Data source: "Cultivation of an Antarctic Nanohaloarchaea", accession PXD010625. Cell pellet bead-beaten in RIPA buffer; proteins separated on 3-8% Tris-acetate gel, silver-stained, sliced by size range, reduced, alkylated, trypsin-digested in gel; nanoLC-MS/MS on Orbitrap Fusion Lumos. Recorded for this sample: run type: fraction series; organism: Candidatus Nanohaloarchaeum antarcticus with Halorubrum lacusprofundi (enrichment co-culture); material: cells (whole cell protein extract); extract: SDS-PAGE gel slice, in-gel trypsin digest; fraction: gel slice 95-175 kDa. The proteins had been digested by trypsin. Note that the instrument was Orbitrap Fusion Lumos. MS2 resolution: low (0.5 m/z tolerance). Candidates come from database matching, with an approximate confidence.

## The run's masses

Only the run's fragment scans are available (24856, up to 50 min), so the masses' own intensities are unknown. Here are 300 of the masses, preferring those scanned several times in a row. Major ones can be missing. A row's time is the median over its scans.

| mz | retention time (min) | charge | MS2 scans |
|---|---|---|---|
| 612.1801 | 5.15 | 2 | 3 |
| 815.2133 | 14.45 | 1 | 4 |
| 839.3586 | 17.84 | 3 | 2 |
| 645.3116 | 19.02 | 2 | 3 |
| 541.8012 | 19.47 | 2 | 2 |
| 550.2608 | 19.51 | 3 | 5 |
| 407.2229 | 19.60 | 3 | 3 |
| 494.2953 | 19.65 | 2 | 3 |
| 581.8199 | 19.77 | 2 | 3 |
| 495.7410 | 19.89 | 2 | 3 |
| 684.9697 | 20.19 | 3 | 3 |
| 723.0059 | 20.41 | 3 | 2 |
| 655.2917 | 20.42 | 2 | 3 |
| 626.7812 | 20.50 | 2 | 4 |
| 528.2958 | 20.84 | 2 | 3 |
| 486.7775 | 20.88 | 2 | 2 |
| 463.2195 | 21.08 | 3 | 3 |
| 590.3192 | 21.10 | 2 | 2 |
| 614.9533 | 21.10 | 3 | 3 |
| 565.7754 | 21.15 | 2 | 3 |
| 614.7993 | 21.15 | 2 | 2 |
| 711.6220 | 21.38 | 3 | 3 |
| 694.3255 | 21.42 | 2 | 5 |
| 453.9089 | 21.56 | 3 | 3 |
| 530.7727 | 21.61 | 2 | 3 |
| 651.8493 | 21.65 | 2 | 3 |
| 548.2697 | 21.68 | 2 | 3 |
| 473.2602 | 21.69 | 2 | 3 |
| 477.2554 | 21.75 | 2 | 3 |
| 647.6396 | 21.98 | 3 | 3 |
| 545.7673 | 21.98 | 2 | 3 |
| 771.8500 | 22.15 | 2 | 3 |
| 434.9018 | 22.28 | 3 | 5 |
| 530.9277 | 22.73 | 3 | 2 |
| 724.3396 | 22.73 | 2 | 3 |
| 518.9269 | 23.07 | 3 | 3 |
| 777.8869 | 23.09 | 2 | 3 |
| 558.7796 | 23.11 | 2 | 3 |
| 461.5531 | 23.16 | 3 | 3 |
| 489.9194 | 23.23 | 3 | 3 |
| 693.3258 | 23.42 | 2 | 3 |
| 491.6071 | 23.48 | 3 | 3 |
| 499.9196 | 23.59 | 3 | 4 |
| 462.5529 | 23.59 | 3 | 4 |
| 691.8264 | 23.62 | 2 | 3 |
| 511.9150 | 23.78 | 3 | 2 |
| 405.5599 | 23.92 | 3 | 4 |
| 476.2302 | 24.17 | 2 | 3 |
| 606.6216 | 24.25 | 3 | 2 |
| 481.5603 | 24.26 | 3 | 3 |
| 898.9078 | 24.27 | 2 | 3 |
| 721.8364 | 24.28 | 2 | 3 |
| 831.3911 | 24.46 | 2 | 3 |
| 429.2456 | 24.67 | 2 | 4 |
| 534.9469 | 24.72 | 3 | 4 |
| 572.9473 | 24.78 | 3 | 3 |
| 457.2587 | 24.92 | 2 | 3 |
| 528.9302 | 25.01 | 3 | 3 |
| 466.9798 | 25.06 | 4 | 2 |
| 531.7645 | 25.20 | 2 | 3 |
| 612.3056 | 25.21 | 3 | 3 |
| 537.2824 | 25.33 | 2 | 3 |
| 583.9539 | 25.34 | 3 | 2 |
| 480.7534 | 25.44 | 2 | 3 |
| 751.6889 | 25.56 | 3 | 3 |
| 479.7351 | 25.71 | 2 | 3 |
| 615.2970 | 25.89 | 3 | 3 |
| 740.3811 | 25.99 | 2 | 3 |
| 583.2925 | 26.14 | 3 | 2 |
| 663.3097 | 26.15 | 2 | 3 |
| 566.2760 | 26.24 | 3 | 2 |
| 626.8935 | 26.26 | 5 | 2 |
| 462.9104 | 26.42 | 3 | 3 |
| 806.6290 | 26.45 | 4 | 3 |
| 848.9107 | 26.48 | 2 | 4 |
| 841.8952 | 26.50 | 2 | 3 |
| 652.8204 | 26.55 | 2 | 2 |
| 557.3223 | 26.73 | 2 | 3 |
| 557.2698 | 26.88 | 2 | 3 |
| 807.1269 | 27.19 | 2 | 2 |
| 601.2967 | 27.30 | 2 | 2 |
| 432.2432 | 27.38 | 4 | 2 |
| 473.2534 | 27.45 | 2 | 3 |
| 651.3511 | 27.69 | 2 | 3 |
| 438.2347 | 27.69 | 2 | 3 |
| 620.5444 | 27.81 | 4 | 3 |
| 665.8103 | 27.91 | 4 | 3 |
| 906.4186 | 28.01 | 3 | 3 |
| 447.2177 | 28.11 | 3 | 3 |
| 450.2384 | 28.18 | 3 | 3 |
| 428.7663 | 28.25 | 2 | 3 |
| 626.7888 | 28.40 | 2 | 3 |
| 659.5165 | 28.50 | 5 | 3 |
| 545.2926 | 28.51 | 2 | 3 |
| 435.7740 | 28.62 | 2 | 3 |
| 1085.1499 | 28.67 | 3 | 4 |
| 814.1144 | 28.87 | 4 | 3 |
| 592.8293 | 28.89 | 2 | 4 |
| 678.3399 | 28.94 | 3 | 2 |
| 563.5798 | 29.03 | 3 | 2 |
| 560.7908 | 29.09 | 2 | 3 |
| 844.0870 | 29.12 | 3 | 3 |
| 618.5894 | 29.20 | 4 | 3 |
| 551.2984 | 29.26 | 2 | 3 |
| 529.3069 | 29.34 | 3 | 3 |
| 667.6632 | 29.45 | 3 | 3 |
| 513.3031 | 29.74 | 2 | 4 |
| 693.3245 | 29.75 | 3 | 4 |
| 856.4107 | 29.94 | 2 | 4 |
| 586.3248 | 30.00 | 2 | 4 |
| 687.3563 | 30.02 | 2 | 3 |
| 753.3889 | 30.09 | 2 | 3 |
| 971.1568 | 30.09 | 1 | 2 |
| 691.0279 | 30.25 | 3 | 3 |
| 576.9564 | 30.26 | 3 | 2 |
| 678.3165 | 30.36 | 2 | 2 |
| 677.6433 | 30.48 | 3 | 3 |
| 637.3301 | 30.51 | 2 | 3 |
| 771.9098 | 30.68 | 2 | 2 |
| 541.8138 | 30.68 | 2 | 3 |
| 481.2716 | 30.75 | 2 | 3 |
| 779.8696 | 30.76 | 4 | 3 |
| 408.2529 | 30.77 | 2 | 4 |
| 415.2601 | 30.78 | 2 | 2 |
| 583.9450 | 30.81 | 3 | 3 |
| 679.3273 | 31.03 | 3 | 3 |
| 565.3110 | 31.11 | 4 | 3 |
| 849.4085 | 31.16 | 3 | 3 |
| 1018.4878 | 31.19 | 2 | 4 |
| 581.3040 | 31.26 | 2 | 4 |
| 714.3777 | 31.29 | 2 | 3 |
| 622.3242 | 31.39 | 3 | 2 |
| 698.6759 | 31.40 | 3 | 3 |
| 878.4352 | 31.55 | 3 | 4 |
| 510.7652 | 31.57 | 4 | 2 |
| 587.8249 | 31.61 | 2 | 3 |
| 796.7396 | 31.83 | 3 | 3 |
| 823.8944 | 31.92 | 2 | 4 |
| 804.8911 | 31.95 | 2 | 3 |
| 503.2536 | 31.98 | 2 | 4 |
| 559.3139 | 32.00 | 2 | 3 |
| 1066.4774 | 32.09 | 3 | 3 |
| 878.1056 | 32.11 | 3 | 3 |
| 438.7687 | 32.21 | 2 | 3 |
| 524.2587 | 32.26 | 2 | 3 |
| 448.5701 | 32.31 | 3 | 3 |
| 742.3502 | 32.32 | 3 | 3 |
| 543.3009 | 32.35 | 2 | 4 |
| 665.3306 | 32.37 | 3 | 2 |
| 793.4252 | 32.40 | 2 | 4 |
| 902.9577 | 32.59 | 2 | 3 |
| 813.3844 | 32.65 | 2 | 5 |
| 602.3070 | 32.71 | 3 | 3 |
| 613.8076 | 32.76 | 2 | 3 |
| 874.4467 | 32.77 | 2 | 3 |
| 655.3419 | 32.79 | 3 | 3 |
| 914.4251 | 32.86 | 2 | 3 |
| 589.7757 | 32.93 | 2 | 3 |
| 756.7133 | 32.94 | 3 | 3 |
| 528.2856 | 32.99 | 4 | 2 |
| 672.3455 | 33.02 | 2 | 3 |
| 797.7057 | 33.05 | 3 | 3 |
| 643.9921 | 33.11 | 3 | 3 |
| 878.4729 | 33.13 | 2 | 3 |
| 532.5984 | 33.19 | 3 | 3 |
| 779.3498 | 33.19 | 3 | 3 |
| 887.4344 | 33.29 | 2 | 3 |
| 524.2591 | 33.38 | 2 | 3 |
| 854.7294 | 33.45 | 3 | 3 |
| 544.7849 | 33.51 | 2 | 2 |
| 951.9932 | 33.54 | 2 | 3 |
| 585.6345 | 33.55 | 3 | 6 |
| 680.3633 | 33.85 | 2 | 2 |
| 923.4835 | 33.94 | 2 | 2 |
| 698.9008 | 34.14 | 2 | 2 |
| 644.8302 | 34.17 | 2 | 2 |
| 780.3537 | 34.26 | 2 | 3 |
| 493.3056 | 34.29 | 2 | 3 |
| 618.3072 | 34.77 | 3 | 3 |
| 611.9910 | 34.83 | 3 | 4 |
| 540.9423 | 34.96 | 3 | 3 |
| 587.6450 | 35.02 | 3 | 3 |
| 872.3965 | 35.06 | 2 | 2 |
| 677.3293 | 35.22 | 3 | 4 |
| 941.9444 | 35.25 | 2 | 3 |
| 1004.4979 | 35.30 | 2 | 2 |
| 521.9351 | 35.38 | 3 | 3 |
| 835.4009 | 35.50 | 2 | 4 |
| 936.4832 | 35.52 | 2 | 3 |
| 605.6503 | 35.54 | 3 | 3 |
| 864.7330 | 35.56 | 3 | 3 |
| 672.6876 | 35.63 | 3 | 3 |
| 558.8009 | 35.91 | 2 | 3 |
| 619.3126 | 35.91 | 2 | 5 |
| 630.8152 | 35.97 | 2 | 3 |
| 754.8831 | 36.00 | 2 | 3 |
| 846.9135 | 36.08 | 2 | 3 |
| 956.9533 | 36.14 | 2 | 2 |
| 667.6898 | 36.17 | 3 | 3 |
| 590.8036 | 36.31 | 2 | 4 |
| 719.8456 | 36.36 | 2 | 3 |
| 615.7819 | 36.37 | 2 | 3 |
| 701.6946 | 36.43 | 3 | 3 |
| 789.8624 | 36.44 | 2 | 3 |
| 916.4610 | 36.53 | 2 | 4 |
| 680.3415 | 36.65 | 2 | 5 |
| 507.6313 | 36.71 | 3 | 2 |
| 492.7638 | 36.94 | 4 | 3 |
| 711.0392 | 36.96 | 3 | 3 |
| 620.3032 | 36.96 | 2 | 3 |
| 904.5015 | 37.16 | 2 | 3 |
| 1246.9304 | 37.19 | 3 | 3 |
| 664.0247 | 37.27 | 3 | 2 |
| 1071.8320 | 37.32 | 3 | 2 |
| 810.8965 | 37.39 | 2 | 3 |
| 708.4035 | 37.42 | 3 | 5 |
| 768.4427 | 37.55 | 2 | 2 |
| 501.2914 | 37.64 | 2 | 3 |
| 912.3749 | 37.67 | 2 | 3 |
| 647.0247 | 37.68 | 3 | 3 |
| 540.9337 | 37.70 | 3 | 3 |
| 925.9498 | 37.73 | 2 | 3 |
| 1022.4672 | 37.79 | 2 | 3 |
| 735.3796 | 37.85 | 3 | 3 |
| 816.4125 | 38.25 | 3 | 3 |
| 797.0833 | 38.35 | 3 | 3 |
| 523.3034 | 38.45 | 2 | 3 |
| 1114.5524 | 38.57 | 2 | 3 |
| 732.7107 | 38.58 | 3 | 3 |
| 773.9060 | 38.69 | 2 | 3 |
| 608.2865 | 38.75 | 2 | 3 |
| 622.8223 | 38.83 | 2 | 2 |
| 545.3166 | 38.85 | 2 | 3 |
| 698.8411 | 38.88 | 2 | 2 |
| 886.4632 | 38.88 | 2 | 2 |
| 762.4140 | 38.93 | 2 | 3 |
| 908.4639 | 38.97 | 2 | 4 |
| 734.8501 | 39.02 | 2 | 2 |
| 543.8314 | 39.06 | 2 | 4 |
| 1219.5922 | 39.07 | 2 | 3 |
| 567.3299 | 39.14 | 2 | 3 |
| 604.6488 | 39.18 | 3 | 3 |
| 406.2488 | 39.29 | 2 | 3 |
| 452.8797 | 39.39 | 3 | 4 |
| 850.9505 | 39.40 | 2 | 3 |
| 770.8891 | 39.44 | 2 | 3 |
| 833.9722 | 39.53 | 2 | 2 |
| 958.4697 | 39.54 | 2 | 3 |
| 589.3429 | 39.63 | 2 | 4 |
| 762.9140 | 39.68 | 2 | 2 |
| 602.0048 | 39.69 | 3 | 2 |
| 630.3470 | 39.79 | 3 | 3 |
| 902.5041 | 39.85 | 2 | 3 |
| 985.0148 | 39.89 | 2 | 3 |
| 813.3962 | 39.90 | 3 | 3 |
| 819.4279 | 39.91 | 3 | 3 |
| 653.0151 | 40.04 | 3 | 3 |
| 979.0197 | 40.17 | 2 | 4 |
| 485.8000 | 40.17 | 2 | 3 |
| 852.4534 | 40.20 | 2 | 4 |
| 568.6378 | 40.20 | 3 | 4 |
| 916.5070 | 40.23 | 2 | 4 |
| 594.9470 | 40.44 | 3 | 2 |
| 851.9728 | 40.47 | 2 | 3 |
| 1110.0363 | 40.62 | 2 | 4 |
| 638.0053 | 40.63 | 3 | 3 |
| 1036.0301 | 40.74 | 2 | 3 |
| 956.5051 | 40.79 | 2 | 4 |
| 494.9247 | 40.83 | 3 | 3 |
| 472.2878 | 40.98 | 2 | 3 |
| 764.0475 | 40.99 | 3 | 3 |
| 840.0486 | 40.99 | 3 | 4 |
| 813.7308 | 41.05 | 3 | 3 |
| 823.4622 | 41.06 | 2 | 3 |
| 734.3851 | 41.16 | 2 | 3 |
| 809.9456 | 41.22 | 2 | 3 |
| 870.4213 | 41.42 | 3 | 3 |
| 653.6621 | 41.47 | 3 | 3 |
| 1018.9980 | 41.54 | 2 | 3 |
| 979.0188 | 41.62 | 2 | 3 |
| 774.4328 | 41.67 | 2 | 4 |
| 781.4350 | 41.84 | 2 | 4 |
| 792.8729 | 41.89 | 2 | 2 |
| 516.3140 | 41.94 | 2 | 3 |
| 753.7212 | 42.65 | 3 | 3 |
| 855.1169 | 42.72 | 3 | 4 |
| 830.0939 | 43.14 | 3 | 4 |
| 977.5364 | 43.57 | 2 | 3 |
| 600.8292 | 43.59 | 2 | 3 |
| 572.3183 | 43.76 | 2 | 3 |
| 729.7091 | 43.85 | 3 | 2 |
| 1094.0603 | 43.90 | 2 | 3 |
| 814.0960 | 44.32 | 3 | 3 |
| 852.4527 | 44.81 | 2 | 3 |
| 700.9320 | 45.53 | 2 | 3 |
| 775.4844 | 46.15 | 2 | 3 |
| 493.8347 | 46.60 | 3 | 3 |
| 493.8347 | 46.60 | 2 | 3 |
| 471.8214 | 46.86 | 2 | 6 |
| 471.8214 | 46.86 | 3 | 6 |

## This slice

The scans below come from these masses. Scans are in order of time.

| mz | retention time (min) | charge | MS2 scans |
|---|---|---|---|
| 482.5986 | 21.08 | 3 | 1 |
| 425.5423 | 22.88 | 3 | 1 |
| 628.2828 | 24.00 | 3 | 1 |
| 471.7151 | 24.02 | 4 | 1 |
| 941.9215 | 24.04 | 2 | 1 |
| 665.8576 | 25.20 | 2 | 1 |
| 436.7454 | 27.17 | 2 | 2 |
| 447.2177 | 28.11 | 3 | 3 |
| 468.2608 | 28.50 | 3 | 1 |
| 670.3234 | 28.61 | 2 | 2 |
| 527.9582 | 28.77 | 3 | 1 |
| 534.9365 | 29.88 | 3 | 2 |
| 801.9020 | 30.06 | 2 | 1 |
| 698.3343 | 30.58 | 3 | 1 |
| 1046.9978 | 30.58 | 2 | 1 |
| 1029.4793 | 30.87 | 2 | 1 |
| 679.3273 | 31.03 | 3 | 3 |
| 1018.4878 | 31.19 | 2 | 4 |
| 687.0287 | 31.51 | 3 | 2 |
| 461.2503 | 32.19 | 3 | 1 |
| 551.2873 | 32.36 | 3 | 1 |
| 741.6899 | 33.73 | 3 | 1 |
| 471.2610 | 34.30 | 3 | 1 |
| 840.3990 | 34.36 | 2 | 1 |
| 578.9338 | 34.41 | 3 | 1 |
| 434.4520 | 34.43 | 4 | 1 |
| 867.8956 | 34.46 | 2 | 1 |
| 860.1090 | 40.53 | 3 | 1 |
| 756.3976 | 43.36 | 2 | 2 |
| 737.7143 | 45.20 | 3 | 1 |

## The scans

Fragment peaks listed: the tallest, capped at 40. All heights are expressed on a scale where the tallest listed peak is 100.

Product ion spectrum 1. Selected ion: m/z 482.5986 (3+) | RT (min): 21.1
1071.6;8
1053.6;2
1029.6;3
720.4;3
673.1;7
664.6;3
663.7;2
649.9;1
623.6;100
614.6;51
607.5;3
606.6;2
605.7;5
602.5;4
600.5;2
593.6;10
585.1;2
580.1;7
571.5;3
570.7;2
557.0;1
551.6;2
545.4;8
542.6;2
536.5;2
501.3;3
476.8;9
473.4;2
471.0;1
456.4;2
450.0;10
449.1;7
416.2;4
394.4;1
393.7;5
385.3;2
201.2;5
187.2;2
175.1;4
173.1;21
Peptide: TVSGTVDREAVRR
Conf.: firm
Peak labels:
  173.1 a2 or b4²⁺
  175.1 y1
  201.2 b2
  393.7 y6²⁺
  416.2 y11³⁺
  449.1 y12³⁺
  476.8 parent-H2O³⁺
  501.3 y4
  545.4 b6
  580.1 y10²⁺
  614.6 y11-H2O²⁺
  623.6 y11²⁺
  673.1 y12²⁺

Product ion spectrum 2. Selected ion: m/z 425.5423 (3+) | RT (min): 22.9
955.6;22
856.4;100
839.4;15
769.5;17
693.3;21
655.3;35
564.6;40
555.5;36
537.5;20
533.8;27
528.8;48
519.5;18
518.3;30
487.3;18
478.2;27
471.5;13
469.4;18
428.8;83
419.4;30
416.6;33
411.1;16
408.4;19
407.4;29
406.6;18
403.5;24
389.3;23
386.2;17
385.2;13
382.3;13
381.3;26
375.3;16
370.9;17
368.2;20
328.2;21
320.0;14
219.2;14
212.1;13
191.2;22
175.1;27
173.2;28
Peptide: FATVSNHEVDR
Conf.: firm
Peak labels:
  175.1 y1
  191.2 a2
  219.2 b2
  328.2 y5²⁺
  385.2 y6²⁺
  389.3 y3
  428.8 y7²⁺
  469.4 y8-H2O²⁺
  478.2 y8²⁺
  518.3 y4
  528.8 y9²⁺
  555.5 y10-H2O²⁺
  564.6 y10²⁺
  655.3 y5
  769.5 y6
  839.4 y7-NH3
  856.4 y7
  955.6 y8

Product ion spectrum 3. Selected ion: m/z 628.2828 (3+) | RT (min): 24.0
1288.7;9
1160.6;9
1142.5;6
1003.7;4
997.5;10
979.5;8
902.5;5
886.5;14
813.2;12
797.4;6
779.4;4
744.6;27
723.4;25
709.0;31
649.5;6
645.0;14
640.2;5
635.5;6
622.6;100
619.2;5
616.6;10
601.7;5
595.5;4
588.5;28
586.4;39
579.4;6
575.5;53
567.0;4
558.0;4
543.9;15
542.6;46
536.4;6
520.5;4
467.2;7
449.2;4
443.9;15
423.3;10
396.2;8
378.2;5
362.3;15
Peptide: EEHAKSDAEYHYFTR
Conf.: firm
Peak labels:
  362.3 y5²⁺
  378.2 b3-H2O
  396.2 b3
  423.3 y3
  443.9 y6²⁺
  449.2 b4-H2O
  467.2 b4
  542.6 y13³⁺
  543.9 y8²⁺
  586.4 y4
  595.5 b5
  622.6 parent-H2O³⁺
  645.0 y10²⁺
  649.5 b11²⁺
  709.0 y11²⁺
  723.4 y5
  744.6 y12²⁺
  779.4 b7-H2O
  797.4 b7
  813.2 y13²⁺
  886.5 y6
  979.5 b9-H2O
  997.5 b9
  1142.5 b10-H2O
  1160.6 b10
  1288.7 y10

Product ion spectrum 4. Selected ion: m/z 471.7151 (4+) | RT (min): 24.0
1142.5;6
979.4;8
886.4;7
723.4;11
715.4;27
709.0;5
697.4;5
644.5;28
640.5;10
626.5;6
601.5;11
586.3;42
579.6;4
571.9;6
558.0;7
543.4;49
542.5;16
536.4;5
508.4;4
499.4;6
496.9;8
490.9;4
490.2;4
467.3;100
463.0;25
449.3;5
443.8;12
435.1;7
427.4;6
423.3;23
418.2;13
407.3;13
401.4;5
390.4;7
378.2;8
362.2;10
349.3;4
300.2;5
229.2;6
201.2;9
Peptide: EEHAKSDAEYHYFTR via the M+1 peak
Conf.: firm
Peak labels:
  362.2 y5²⁺
  378.2 b3-H2O
  390.4 b7-H2O²⁺
  401.4 y9³⁺
  423.3 y3
  443.8 y6²⁺
  449.3 b4-H2O
  490.2 b9-H2O²⁺
  496.9 y12³⁺
  508.4 y7²⁺
  542.5 y13³⁺
  543.4 y8²⁺
  571.9 b10-H2O²⁺
  586.3 y4
  601.5 y9²⁺
  640.5 b11-H2O²⁺
  709.0 y11²⁺
  723.4 y5
  886.4 y6
  979.4 b9-H2O
  1142.5 b10-H2O

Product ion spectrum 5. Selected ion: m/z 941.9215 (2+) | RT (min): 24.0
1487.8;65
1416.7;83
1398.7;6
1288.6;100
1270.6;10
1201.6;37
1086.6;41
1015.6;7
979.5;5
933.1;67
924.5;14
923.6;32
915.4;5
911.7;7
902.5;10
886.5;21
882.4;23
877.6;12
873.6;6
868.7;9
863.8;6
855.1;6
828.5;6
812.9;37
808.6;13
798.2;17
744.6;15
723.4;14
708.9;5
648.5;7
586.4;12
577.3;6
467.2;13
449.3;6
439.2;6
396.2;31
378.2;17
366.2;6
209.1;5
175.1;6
Same neutral mass as scan 3, at another charge and at about the same time. Recurring here: scan 3's b4, y4, y5, y6, y10, y11²⁺, y12²⁺ and y13²⁺.
Peptide: EEHAKSDAEYHYFTR
Conf.: firm
Peak labels:
  175.1 y1
  378.2 b3-H2O
  396.2 b3
  439.2 a4
  449.3 b4-H2O
  467.2 b4
  577.3 b5-H2O
  586.4 y4
  708.9 y11²⁺
  723.4 y5
  744.6 y12²⁺
  812.9 y13²⁺
  855.1 b14²⁺
  868.7 y14-H2O²⁺
  877.6 y14²⁺
  886.5 y6
  933.1 parent-H2O²⁺
  979.5 b9-H2O
  1015.6 y7
  1086.6 y8
  1201.6 y9
  1270.6 y10-H2O
  1288.6 y10
  1398.7 y11-H2O
  1416.7 y11
  1487.8 y12

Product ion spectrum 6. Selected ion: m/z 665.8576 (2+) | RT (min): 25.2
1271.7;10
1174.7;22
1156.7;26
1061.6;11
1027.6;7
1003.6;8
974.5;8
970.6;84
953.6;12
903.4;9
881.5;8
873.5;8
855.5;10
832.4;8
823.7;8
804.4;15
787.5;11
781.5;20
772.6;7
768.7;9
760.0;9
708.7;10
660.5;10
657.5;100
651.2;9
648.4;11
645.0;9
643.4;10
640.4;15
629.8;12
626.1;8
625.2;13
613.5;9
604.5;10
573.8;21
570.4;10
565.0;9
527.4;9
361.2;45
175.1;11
Peptide: RLSAVLSQDGER
Conf.: firm
Peak labels:
  175.1 y1
  361.2 y3
  527.4 b5
  604.5 y5
  640.4 b6
  804.4 y7
  855.5 b8
  903.4 y8
  953.6 b9-NH3
  970.6 b9
  974.5 y9
  1027.6 b10
  1061.6 y10
  1156.7 b11
  1174.7 y11

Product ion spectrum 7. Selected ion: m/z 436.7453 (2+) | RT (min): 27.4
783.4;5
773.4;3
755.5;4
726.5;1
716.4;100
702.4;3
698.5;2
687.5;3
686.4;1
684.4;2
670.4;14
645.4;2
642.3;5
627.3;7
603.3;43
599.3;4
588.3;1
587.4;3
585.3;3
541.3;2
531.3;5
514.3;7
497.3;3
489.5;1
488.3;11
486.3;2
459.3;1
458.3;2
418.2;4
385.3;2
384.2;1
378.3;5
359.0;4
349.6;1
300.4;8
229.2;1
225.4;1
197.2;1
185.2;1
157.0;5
Peptide: GVIDRELA
Conf.: firm
Peak labels:
  157.0 b2
  385.3 b4
  488.3 y4
  489.5 y4 iso1
  541.3 b5
  585.3 y5-H2O
  603.3 y5
  642.3 a6
  670.4 b6
  698.5 y6-H2O
  716.4 y6
  755.5 a7
  783.4 b7

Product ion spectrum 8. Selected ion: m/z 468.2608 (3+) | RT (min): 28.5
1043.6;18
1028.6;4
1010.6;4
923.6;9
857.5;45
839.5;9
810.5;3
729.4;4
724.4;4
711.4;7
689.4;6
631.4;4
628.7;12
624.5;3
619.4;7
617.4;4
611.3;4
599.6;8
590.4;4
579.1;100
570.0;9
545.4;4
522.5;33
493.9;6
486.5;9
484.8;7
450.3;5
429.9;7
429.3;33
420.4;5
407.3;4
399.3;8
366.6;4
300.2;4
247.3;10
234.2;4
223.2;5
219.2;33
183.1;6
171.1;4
Peptide: FVLGEPERIQSK
Conf.: firm
Peak labels:
  219.2 a2
  234.2 y2
  247.3 b2
  399.3 b4-H2O
  420.4 y7-H2O²⁺
  429.3 y7²⁺
  484.8 y8-H2O²⁺
  493.9 y8²⁺
  522.5 y9²⁺
  570.0 y10-H2O²⁺
  579.1 y10²⁺
  628.7 y11²⁺
  631.4 y5
  839.5 y7-H2O
  857.5 y7
  1043.6 y9

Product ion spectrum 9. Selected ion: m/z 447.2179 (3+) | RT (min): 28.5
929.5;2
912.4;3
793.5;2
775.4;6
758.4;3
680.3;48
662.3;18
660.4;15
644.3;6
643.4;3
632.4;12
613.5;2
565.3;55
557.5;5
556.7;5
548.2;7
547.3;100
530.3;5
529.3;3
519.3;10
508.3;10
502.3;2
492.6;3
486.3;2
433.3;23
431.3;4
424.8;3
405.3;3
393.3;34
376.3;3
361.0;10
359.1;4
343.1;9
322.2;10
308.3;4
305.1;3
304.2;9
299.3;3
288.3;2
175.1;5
Peptide: RFENLDGDAFR
Conf.: firm
Peak labels:
  175.1 y1
  304.2 b2
  322.2 y2
  376.3 y3-NH3
  393.3 y3
  405.3 a3
  433.3 b3
  508.3 y4
  529.3 b4-H2O
  530.3 b4-NH3
  547.3 b4
  548.2 b4 iso1
  565.3 y5
  632.4 a5
  643.4 b5-NH3
  660.4 b5
  662.3 y6-H2O
  680.3 y6
  758.4 b6-NH3
  775.4 b6
  793.5 y7
  929.5 b8-H2O

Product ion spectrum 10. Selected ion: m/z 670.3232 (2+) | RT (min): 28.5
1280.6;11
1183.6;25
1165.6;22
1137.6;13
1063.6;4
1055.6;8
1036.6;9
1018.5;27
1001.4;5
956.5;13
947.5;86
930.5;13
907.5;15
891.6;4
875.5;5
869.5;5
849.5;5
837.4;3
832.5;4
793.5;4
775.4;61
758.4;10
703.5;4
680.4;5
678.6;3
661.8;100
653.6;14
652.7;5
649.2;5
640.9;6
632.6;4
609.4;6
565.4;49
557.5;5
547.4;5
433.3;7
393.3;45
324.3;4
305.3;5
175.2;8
Same neutral mass as scan 9, in a different charge state and at about the same time. Shared peaks include that scan's b3, b6, y1, y3, y5, y6 and y7.
Peptide: RFENLDGDAFR
Conf.: firm
Peak labels:
  175.2 y1
  305.3 y2-NH3
  393.3 y3
  433.3 b3
  565.4 y5
  680.4 y6
  758.4 b6-NH3
  775.4 b6
  793.5 y7
  832.5 b7
  907.5 y8
  930.5 b8-NH3
  947.5 b8
  1001.4 b9-NH3
  1018.5 b9
  1036.6 y9
  1137.6 a10
  1165.6 b10
  1183.6 y10

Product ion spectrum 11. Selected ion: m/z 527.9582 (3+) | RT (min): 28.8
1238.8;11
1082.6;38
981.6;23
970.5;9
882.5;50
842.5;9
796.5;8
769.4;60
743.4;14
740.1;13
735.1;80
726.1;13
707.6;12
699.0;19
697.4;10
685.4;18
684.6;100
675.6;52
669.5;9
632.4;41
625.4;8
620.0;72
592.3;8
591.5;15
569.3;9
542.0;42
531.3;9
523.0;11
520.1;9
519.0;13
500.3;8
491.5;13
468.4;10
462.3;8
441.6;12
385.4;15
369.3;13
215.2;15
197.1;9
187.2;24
Peptide: LTEGVTVIHGLNGSGK
Conf.: firm
Peak labels:
  187.2 a2 or y2-NH3
  197.1 b2-H2O
  215.2 b2
  385.4 y8²⁺
  441.6 y9²⁺
  462.3 y5
  491.5 y10²⁺
  500.3 b5
  542.0 y11²⁺
  591.5 y12²⁺
  620.0 y13²⁺
  632.4 y7
  675.6 y14-H2O²⁺
  684.6 y14²⁺
  726.1 y15-H2O²⁺
  735.1 y15²⁺
  769.4 y8
  882.5 y9
  981.6 y10
  1082.6 y11
  1238.8 y13

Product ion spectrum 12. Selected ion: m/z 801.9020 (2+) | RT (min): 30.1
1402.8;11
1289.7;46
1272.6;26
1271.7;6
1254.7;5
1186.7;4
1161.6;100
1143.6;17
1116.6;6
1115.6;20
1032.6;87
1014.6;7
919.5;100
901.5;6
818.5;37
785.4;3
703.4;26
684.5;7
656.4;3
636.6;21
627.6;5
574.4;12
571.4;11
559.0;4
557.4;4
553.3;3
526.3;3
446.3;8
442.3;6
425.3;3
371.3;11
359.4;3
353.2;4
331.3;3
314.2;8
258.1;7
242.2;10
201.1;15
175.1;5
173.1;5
Peptide: AEIQELTDEQSAIR
Conf.: firm
Peak labels:
  173.1 a2
  175.1 y1
  201.1 b2
  314.2 b3
  359.4 y3
  425.3 b4-NH3
  442.3 b4
  446.3 y4
  553.3 b5-H2O
  557.4 y5-NH3
  571.4 b5
  574.4 y5
  636.6 y11-H2O²⁺
  656.4 a6
  684.5 b6
  703.4 y6
  785.4 b7
  818.5 y7
  901.5 y8-H2O
  919.5 y8
  1014.6 y9-H2O
  1032.6 y9
  1143.6 y10-H2O
  1161.6 y10
  1271.7 y11-H2O
  1272.6 y11-NH3
  1289.7 y11
  1402.8 y12

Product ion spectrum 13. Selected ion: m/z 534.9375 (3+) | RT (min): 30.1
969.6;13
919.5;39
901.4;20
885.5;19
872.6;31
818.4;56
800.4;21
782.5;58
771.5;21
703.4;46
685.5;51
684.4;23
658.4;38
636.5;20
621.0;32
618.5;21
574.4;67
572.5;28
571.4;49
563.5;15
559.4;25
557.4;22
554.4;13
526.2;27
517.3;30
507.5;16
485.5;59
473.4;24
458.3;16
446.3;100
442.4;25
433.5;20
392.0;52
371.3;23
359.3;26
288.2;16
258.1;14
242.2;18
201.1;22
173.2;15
The same neutral mass as scan 12, in a different charge state and at about the same time. Recurring here: that scan's b5, b6, y3, y4, y5, y6, y7 and y8.
Peptide: AEIQELTDEQSAIR
Conf.: firm
Peak labels:
  173.2 a2
  201.1 b2
  288.2 y2
  359.3 y3
  446.3 y4
  554.4 b5-NH3
  557.4 y5-NH3
  571.4 b5
  574.4 y5
  636.5 y11-H2O²⁺
  658.4 b12²⁺
  684.4 b6
  703.4 y6
  800.4 y7-H2O
  818.4 y7
  901.4 y8-H2O
  919.5 y8

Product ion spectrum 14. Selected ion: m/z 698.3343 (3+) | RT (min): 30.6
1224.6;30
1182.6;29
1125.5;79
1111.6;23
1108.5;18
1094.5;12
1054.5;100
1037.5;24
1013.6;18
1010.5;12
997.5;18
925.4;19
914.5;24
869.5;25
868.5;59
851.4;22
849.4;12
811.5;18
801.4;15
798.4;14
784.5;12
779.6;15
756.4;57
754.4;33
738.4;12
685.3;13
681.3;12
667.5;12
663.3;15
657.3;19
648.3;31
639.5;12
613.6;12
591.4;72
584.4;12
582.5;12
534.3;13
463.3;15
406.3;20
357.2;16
Peptide: ALD[Carbamidomethyl]ADGGVLVAGENYGQGSSR
Conf.: speculative
Also possible: [Carbamidomethyl]-ALDADGGVLVAGENYGQGSSR (speculative); ALDAD[Carbamidomethyl]GGVLVAGENYGQGSSR (speculative)
Too few site-determining ions to place the modification firmly.
Peak labels for the first candidate:
  357.2 b3
  406.3 y4
  534.3 y5
  591.4 y6
  613.6 b13²⁺
  657.3 b7
  738.4 b8-H2O or y15-H2O²⁺
  754.4 y7
  756.4 b8
  851.4 y8-NH3 or b9-H2O
  868.5 y8
  997.5 y9
  1037.5 y10-NH3
  1054.5 y10
  1108.5 y11-NH3
  1125.5 y11
  1224.6 y12

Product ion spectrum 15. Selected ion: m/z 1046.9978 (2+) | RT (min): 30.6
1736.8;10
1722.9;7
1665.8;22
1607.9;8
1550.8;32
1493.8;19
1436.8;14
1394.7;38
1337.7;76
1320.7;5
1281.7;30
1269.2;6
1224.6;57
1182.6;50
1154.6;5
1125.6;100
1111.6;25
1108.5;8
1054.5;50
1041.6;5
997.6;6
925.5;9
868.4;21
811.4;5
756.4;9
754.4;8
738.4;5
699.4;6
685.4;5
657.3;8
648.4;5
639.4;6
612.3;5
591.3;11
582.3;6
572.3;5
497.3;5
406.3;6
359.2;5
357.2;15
Peptide: ALD[Carbamidomethyl]ADGGVLVAGENYGQGSSR
Conf.: tentative
Also possible: [Carbamidomethyl]-ALDADGGVLVAGENYGQGSSR (speculative)
Too few site-determining ions to place the modification firmly.
Peak labels for the first candidate:
  357.2 b3
  406.3 y4
  572.3 a6
  582.3 b6-H2O
  591.3 y6
  639.4 b7-H2O
  657.3 b7
  738.4 b8-H2O
  754.4 y7
  756.4 b8
  868.4 y8
  997.6 y9
  1054.5 y10
  1108.5 y11-NH3
  1125.6 y11
  1224.6 y12
  1320.7 y13-NH3
  1337.7 y13
  1436.8 y14
  1493.8 y15
  1550.8 y16
  1665.8 y17
  1736.8 y18

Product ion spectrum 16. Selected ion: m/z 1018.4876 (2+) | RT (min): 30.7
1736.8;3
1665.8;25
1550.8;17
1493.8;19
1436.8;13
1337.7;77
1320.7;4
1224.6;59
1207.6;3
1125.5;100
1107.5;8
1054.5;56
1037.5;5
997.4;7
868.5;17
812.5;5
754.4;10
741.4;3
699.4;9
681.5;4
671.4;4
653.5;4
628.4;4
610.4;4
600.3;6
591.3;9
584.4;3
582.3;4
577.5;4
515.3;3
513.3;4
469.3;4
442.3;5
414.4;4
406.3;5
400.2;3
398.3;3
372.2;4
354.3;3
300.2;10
Peptide: ALDADGGVLVAGENYGQGSSR
Conf.: firm
Peak labels:
  300.2 b3
  354.3 b4-NH3
  406.3 y4
  469.3 b5-NH3
  515.3 a6
  582.3 b7-H2O
  591.3 y6
  600.3 b7
  671.4 a8
  681.5 b8-H2O
  699.4 b8
  754.4 y7
  812.5 b9
  868.5 y8
  997.4 y9
  1037.5 y10-NH3
  1054.5 y10
  1107.5 y11-H2O
  1125.5 y11
  1207.6 y12-NH3
  1224.6 y12
  1320.7 y13-NH3
  1337.7 y13
  1436.8 y14
  1493.8 y15
  1550.8 y16
  1665.8 y17
  1736.8 y18

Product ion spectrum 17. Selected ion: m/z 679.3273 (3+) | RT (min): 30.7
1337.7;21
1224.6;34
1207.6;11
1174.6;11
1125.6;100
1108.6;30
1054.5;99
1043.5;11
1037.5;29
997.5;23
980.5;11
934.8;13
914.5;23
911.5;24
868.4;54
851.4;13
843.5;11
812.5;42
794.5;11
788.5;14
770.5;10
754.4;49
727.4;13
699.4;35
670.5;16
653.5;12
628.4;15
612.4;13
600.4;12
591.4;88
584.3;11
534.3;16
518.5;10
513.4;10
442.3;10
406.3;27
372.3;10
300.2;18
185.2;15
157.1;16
The same neutral mass as scan 16, in a different charge state and at about the same time. The peaks in common include scan 16's y6, y7, y8, y9, y10, y11, y12 and y13.
Peptide: ALDADGGVLVAGENYGQGSSR
Conf.: firm
Peak labels:
  157.1 y1-H2O or a2
  185.2 b2
  300.2 b3
  406.3 y4
  534.3 y5
  591.4 y6
  600.4 b7
  699.4 b8
  754.4 y7
  794.5 b9-H2O
  812.5 b9
  851.4 y8-NH3
  868.4 y8
  911.5 b10
  980.5 y9-NH3
  997.5 y9
  1037.5 y10-NH3
  1054.5 y10
  1108.6 y11-NH3
  1125.6 y11
  1207.6 y12-NH3
  1224.6 y12
  1337.7 y13

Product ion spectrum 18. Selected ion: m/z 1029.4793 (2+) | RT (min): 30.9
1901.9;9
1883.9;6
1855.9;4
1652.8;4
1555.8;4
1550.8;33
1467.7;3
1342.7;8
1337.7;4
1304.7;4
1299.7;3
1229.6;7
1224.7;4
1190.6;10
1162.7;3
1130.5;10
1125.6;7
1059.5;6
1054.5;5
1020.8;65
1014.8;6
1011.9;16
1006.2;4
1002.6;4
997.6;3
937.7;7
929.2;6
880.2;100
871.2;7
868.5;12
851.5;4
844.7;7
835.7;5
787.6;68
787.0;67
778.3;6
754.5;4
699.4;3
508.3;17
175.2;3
Relative to scan 16, this peptide measures about 21.98 Da heavier. Shared peaks include scan 16's y7, y8, y9, y10, y11, y12, y13 and y16.
Peptide: ALDADGGVLVAGENYGQGSSR and a sodium ion in place of a proton (+21.982 Da), position not fixed by the fragments
Conf.: good
Peak labels:
  175.2 y1
  508.3 b5
  754.5 y7
  844.7 y17²⁺
  851.5 y8-NH3
  868.5 y8
  871.2 y18-H2O²⁺
  880.2 y18²⁺
  937.7 y19²⁺
  997.6 y9
  1020.8 parent-H2O²⁺
  1054.5 y10
  1125.6 y11
  1162.7 a13
  1190.6 b13
  1224.7 y12
  1304.7 b14
  1337.7 y13
  1467.7 b15
  1550.8 y16
  1652.8 b17
  1883.9 b20

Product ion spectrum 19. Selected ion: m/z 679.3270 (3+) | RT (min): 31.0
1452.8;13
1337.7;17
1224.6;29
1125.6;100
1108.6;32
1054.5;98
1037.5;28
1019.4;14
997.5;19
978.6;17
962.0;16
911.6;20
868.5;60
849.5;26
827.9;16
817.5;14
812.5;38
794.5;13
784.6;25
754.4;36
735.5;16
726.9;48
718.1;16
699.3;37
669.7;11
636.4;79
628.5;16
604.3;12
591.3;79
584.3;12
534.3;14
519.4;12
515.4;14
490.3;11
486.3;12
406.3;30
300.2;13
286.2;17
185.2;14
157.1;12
Same precursor as scan 17 and at about the same time. Recurring here: that scan's y6, y7, y8, y9, y10, y11, y12 and y13.
Peptide: ALDADGGVLVAGENYGQGSSR
Conf.: firm
Peak labels:
  157.1 y1-H2O or a2
  185.2 b2
  300.2 b3
  406.3 y4
  486.3 b5
  515.4 a6
  534.3 y5
  591.3 y6
  669.7 y13²⁺
  699.3 b8
  754.4 y7
  784.6 a9
  794.5 b9-H2O
  812.5 b9
  868.5 y8
  911.6 b10
  997.5 y9
  1037.5 y10-NH3
  1054.5 y10
  1108.6 y11-NH3
  1125.6 y11
  1224.6 y12
  1337.7 y13

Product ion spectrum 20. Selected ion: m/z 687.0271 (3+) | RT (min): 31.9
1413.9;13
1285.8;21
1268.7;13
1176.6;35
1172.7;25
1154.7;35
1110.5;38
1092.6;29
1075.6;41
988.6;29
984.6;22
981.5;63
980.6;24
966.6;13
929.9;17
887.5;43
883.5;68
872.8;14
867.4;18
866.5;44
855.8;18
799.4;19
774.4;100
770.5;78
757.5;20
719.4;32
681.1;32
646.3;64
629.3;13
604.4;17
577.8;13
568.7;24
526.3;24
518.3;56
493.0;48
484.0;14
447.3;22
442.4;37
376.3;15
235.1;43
Peptide: SRPNAPFITSTLQQAASNR
Conf.: firm
Peak labels:
  376.3 y3
  442.4 b8²⁺
  447.3 y4
  484.0 b9-H2O²⁺
  493.0 b9²⁺
  518.3 y5
  526.3 b5
  577.8 b11-H2O²⁺
  629.3 y6-NH3
  646.3 y6
  681.1 parent-H2O³⁺
  757.5 y7-NH3
  770.5 b7
  774.4 y7
  866.5 b8-NH3
  867.4 b8-NH3 iso1
  883.5 b8
  887.5 y8
  966.6 b9-H2O
  984.6 b9
  988.6 y9
  1075.6 y10
  1154.7 b11-H2O
  1172.7 b11
  1176.6 y11
  1268.7 b12-NH3
  1285.8 b12
  1413.9 b13

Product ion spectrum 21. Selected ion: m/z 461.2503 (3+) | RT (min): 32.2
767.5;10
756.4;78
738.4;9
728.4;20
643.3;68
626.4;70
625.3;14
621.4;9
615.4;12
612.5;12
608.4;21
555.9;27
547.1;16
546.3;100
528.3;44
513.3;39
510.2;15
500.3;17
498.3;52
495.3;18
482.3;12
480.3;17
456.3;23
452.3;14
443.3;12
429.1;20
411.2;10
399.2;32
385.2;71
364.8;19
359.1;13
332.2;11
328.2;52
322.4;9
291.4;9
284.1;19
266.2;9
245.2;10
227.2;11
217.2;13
Peptide: none found

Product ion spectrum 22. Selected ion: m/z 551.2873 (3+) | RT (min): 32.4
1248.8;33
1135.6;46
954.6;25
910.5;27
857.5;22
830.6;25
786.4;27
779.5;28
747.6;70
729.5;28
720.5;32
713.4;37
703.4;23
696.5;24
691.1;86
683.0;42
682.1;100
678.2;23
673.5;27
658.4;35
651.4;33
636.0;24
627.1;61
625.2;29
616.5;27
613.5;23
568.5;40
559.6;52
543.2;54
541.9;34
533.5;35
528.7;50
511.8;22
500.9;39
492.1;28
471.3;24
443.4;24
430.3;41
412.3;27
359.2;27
Peptide: GTIQNDIMKEYIAR
Conf.: firm
Peak labels:
  359.2 y3
  627.1 y10²⁺
  651.4 y5
  691.1 y11²⁺
  747.6 y12²⁺
  779.5 y6
  910.5 y7

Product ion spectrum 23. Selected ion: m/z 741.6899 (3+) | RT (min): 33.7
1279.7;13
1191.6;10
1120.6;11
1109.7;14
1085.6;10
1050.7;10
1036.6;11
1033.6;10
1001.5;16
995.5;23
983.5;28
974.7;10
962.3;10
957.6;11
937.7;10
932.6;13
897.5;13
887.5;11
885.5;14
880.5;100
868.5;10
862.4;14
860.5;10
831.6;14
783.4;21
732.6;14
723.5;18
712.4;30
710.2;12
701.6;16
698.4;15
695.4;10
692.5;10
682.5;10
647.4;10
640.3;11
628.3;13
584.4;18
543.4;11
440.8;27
Peptide: no peptide assigned

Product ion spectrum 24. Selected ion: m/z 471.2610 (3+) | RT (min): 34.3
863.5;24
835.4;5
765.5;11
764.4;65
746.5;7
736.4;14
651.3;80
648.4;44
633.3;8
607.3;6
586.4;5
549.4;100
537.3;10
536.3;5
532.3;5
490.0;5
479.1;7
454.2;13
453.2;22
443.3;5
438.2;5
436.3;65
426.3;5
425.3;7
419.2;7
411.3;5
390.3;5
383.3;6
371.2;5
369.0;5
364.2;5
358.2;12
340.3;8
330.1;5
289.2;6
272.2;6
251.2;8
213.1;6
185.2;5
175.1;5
Peptide: HLIDGDIVIFNR
Conf.: firm
Peak labels:
  175.1 y1
  251.2 b2
  272.2 y2-NH3
  289.2 y2
  364.2 b3
  419.2 y3-NH3
  436.3 y3
  479.1 b4
  532.3 y4-NH3
  536.3 b5
  549.4 y4
  633.3 b6-H2O
  648.4 y5
  651.3 b6
  736.4 a7
  746.5 b7-H2O
  764.4 b7
  765.5 b7 iso1
  863.5 b8

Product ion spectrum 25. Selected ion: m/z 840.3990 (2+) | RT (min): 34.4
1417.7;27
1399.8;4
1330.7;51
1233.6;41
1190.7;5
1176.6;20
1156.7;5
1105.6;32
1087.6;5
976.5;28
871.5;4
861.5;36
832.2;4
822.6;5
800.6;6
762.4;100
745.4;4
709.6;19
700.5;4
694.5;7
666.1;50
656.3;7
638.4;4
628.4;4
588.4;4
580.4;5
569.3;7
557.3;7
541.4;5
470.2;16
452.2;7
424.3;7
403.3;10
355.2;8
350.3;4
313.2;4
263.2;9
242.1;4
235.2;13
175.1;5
Peptide: YVSPGAEDVPFDLDR
Conf.: firm
Peak labels:
  175.1 y1
  235.2 a2
  263.2 b2
  350.3 b3
  403.3 y3
  557.3 b6-H2O
  666.1 y12²⁺
  700.5 y13-H2O²⁺
  709.6 y13²⁺
  745.4 y6-NH3
  762.4 y6
  861.5 y7
  976.5 y8
  1087.6 y9-H2O
  1105.6 y9
  1176.6 y10
  1233.6 y11
  1330.7 y12
  1399.8 y13-H2O
  1417.7 y13

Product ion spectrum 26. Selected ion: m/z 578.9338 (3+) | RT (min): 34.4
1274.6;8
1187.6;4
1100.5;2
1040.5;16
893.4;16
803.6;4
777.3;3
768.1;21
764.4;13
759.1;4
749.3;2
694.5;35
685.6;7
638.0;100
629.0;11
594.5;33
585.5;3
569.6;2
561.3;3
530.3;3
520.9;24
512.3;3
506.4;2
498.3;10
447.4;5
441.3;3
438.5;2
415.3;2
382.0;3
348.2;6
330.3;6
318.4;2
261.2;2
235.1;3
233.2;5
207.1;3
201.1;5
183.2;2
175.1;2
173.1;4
Peptide: EAFLSFFEEHGHER
Conf.: firm
Peak labels:
  173.1 a2
  175.1 y1
  183.2 b2-H2O
  201.1 b2
  318.4 y5²⁺
  330.3 b3-H2O
  348.2 b3
  441.3 y3
  447.4 y7²⁺
  498.3 y4
  520.9 y8²⁺
  530.3 b5-H2O
  585.5 y9-H2O²⁺
  594.5 y9²⁺
  629.0 y10-H2O²⁺
  638.0 y10²⁺
  694.5 y11²⁺
  759.1 y12-H2O²⁺
  764.4 y6
  768.1 y12²⁺
  803.6 y13²⁺
  893.4 y7
  1040.5 y8
  1100.5 b9
  1187.6 y9
  1274.6 y10

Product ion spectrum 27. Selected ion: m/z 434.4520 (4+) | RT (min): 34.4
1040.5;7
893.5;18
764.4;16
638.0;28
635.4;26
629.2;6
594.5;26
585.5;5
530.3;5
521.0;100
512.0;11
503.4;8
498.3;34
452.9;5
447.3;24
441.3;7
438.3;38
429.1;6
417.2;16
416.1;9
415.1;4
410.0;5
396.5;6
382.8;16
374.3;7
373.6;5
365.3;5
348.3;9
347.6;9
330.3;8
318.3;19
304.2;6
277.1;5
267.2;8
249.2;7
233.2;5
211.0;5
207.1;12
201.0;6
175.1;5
Same neutral mass as scan 26, at another charge and at about the same time. Recurring here: scan 26's y5²⁺, y6, y7, y7²⁺, y8, y8²⁺, y9²⁺ and y10²⁺.
Peptide: EAFLSFFEEHGHER
Conf.: firm
Peak labels:
  175.1 y1
  201.0 b2
  304.2 y2
  318.3 y5²⁺
  330.3 b3-H2O
  347.6 y8³⁺
  348.3 b3
  382.8 y6²⁺
  438.3 y7-H2O²⁺
  441.3 y3
  447.3 y7²⁺
  498.3 y4
  512.0 y8-H2O²⁺
  521.0 y8²⁺
  585.5 y9-H2O²⁺
  594.5 y9²⁺
  635.4 y5
  638.0 y10²⁺
  764.4 y6
  893.5 y7
  1040.5 y8

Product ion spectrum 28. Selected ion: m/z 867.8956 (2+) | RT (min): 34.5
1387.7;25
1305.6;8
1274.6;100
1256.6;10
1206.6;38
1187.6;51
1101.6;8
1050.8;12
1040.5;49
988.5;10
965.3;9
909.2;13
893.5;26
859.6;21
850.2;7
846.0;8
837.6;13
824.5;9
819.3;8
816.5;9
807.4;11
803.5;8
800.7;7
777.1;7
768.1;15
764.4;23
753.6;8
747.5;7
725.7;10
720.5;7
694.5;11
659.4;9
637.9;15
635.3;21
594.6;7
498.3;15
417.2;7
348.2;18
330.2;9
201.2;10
The same neutral mass as scan 27, at another charge and at about the same time. Shared peaks include scan 27's b3, y4, y5, y6, y7, y8, y9²⁺ and y10²⁺.
Peptide: EAFLSFFEEHGHER
Conf.: firm
Peak labels:
  201.2 b2
  330.2 b3-H2O
  348.2 b3
  498.3 y4
  594.6 y9²⁺
  635.3 y5
  637.9 y10²⁺
  694.5 y11²⁺
  747.5 y6-NH3
  764.4 y6
  768.1 y12²⁺
  803.5 y13²⁺
  824.5 b7-H2O
  893.5 y7
  1040.5 y8
  1187.6 y9
  1256.6 y10-H2O
  1274.6 y10
  1387.7 y11

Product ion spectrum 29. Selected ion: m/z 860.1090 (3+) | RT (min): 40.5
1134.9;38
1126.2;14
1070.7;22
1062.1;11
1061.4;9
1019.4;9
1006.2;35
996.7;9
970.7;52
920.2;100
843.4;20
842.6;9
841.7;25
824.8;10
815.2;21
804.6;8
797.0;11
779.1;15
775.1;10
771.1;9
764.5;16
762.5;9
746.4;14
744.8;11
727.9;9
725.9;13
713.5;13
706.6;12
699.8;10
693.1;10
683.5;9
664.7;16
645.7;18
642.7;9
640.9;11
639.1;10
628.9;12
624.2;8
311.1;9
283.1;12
Peptide: YFEQATPITVIEDLDLGSRPASR
Conf.: good
Peak labels:
  283.1 a2
  311.1 b2
  639.1 b5
  764.5 y14²⁺
  815.2 y15²⁺
  843.4 y8
  920.2 y17²⁺
  970.7 y18²⁺
  1006.2 y19²⁺
  1134.9 y21²⁺

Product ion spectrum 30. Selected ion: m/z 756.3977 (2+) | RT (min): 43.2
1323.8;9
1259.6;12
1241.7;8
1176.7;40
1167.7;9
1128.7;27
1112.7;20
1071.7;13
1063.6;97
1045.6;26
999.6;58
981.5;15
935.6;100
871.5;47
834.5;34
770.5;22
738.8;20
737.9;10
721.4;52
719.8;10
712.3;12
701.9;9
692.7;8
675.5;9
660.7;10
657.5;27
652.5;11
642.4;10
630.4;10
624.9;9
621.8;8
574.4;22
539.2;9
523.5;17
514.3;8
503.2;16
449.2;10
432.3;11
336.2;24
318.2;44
Peptide: TSFLQTIM[Oxidation]AALGSR
Conf.: firm
Peak labels:
  318.2 b3-H2O
  336.2 b3
  432.3 y4
  449.2 b4
  503.2 y5
  523.5 y10-H2O²⁺
  574.4 y6
  721.4 y7
  834.5 y8
  935.6 y9
  981.5 a9
  1045.6 y10-H2O
  1063.6 y10
  1176.7 y11
  1323.8 y12

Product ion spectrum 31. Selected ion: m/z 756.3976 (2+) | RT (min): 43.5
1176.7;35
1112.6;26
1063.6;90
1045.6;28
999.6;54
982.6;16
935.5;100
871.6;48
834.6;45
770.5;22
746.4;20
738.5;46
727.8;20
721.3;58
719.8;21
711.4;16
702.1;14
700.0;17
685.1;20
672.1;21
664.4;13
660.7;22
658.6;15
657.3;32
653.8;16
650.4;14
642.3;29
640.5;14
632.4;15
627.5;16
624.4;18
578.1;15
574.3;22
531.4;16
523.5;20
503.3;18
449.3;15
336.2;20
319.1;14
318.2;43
Same precursor as scan 30 and at about the same time. Shared peaks include scan 30's b4, y5, y6, y7, y8, y9, y10 and y11.
Peptide: TSFLQTIM[Oxidation]AALGSR
Conf.: firm
Peak labels:
  318.2 b3-H2O
  336.2 b3
  449.3 b4
  503.3 y5
  523.5 y10-H2O²⁺
  574.3 y6
  650.4 a6
  721.3 y7
  834.6 y8
  935.5 y9
  1045.6 y10-H2O
  1063.6 y10
  1176.7 y11

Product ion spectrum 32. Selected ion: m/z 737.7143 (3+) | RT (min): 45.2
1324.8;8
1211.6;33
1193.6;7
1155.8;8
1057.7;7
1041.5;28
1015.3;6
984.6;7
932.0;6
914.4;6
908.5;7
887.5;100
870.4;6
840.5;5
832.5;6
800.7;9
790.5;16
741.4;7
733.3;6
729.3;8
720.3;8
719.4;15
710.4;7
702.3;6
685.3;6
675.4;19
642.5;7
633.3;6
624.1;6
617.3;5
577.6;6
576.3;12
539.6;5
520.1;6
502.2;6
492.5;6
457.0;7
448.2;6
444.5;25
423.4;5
Peptide: DPPLDDFLAGLGIPDVGATTAR
Conf.: firm
Peak labels:
  423.4 b4
  444.5 y9²⁺
  448.2 y4
  576.3 y6
  675.4 y7
  790.5 y8
  870.4 y9-NH3
  887.5 y9
  984.6 b9
  1041.5 b10
  1057.7 y11
  1193.6 b12-H2O
  1211.6 b12
  1324.8 b13

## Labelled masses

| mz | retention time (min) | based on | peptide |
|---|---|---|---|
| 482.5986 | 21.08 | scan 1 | TVSGTVDREAVRR |
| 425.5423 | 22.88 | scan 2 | FATVSNHEVDR |
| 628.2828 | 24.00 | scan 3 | EEHAKSDAEYHYFTR |
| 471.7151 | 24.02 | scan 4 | EEHAKSDAEYHYFTR via the M+1 peak |
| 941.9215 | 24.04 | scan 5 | EEHAKSDAEYHYFTR |
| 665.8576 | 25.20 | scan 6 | RLSAVLSQDGER |
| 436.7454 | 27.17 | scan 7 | GVIDRELA |
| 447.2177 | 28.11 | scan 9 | RFENLDGDAFR |
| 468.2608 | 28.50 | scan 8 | FVLGEPERIQSK |
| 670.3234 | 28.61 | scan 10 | RFENLDGDAFR |
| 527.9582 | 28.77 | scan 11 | LTEGVTVIHGLNGSGK |
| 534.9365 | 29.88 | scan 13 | AEIQELTDEQSAIR |
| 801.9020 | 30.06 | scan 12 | AEIQELTDEQSAIR |
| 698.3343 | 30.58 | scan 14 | ALD[Carbamidomethyl]ADGGVLVAGENYGQGSSR (only a guess) |
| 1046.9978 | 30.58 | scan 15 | ALD[Carbamidomethyl]ADGGVLVAGENYGQGSSR (only a guess) |
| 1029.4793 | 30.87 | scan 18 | ALDADGGVLVAGENYGQGSSR plus a sodium ion in place of a proton (+21.982 Da), site not determined |
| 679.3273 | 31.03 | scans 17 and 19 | ALDADGGVLVAGENYGQGSSR |
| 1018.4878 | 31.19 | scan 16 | ALDADGGVLVAGENYGQGSSR |
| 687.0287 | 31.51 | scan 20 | SRPNAPFITSTLQQAASNR |
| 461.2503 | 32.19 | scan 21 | no label |
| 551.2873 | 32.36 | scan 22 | GTIQNDIMKEYIAR |
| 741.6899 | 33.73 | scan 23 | no label |
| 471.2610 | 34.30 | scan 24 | HLIDGDIVIFNR |
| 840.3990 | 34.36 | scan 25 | YVSPGAEDVPFDLDR |
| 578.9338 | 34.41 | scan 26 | EAFLSFFEEHGHER |
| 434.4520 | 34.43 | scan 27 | EAFLSFFEEHGHER |
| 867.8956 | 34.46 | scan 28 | EAFLSFFEEHGHER |
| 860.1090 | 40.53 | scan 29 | YFEQATPITVIEDLDLGSRPASR |
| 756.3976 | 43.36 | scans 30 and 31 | TSFLQTIM[Oxidation]AALGSR |
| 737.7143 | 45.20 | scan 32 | DPPLDDFLAGLGIPDVGATTAR |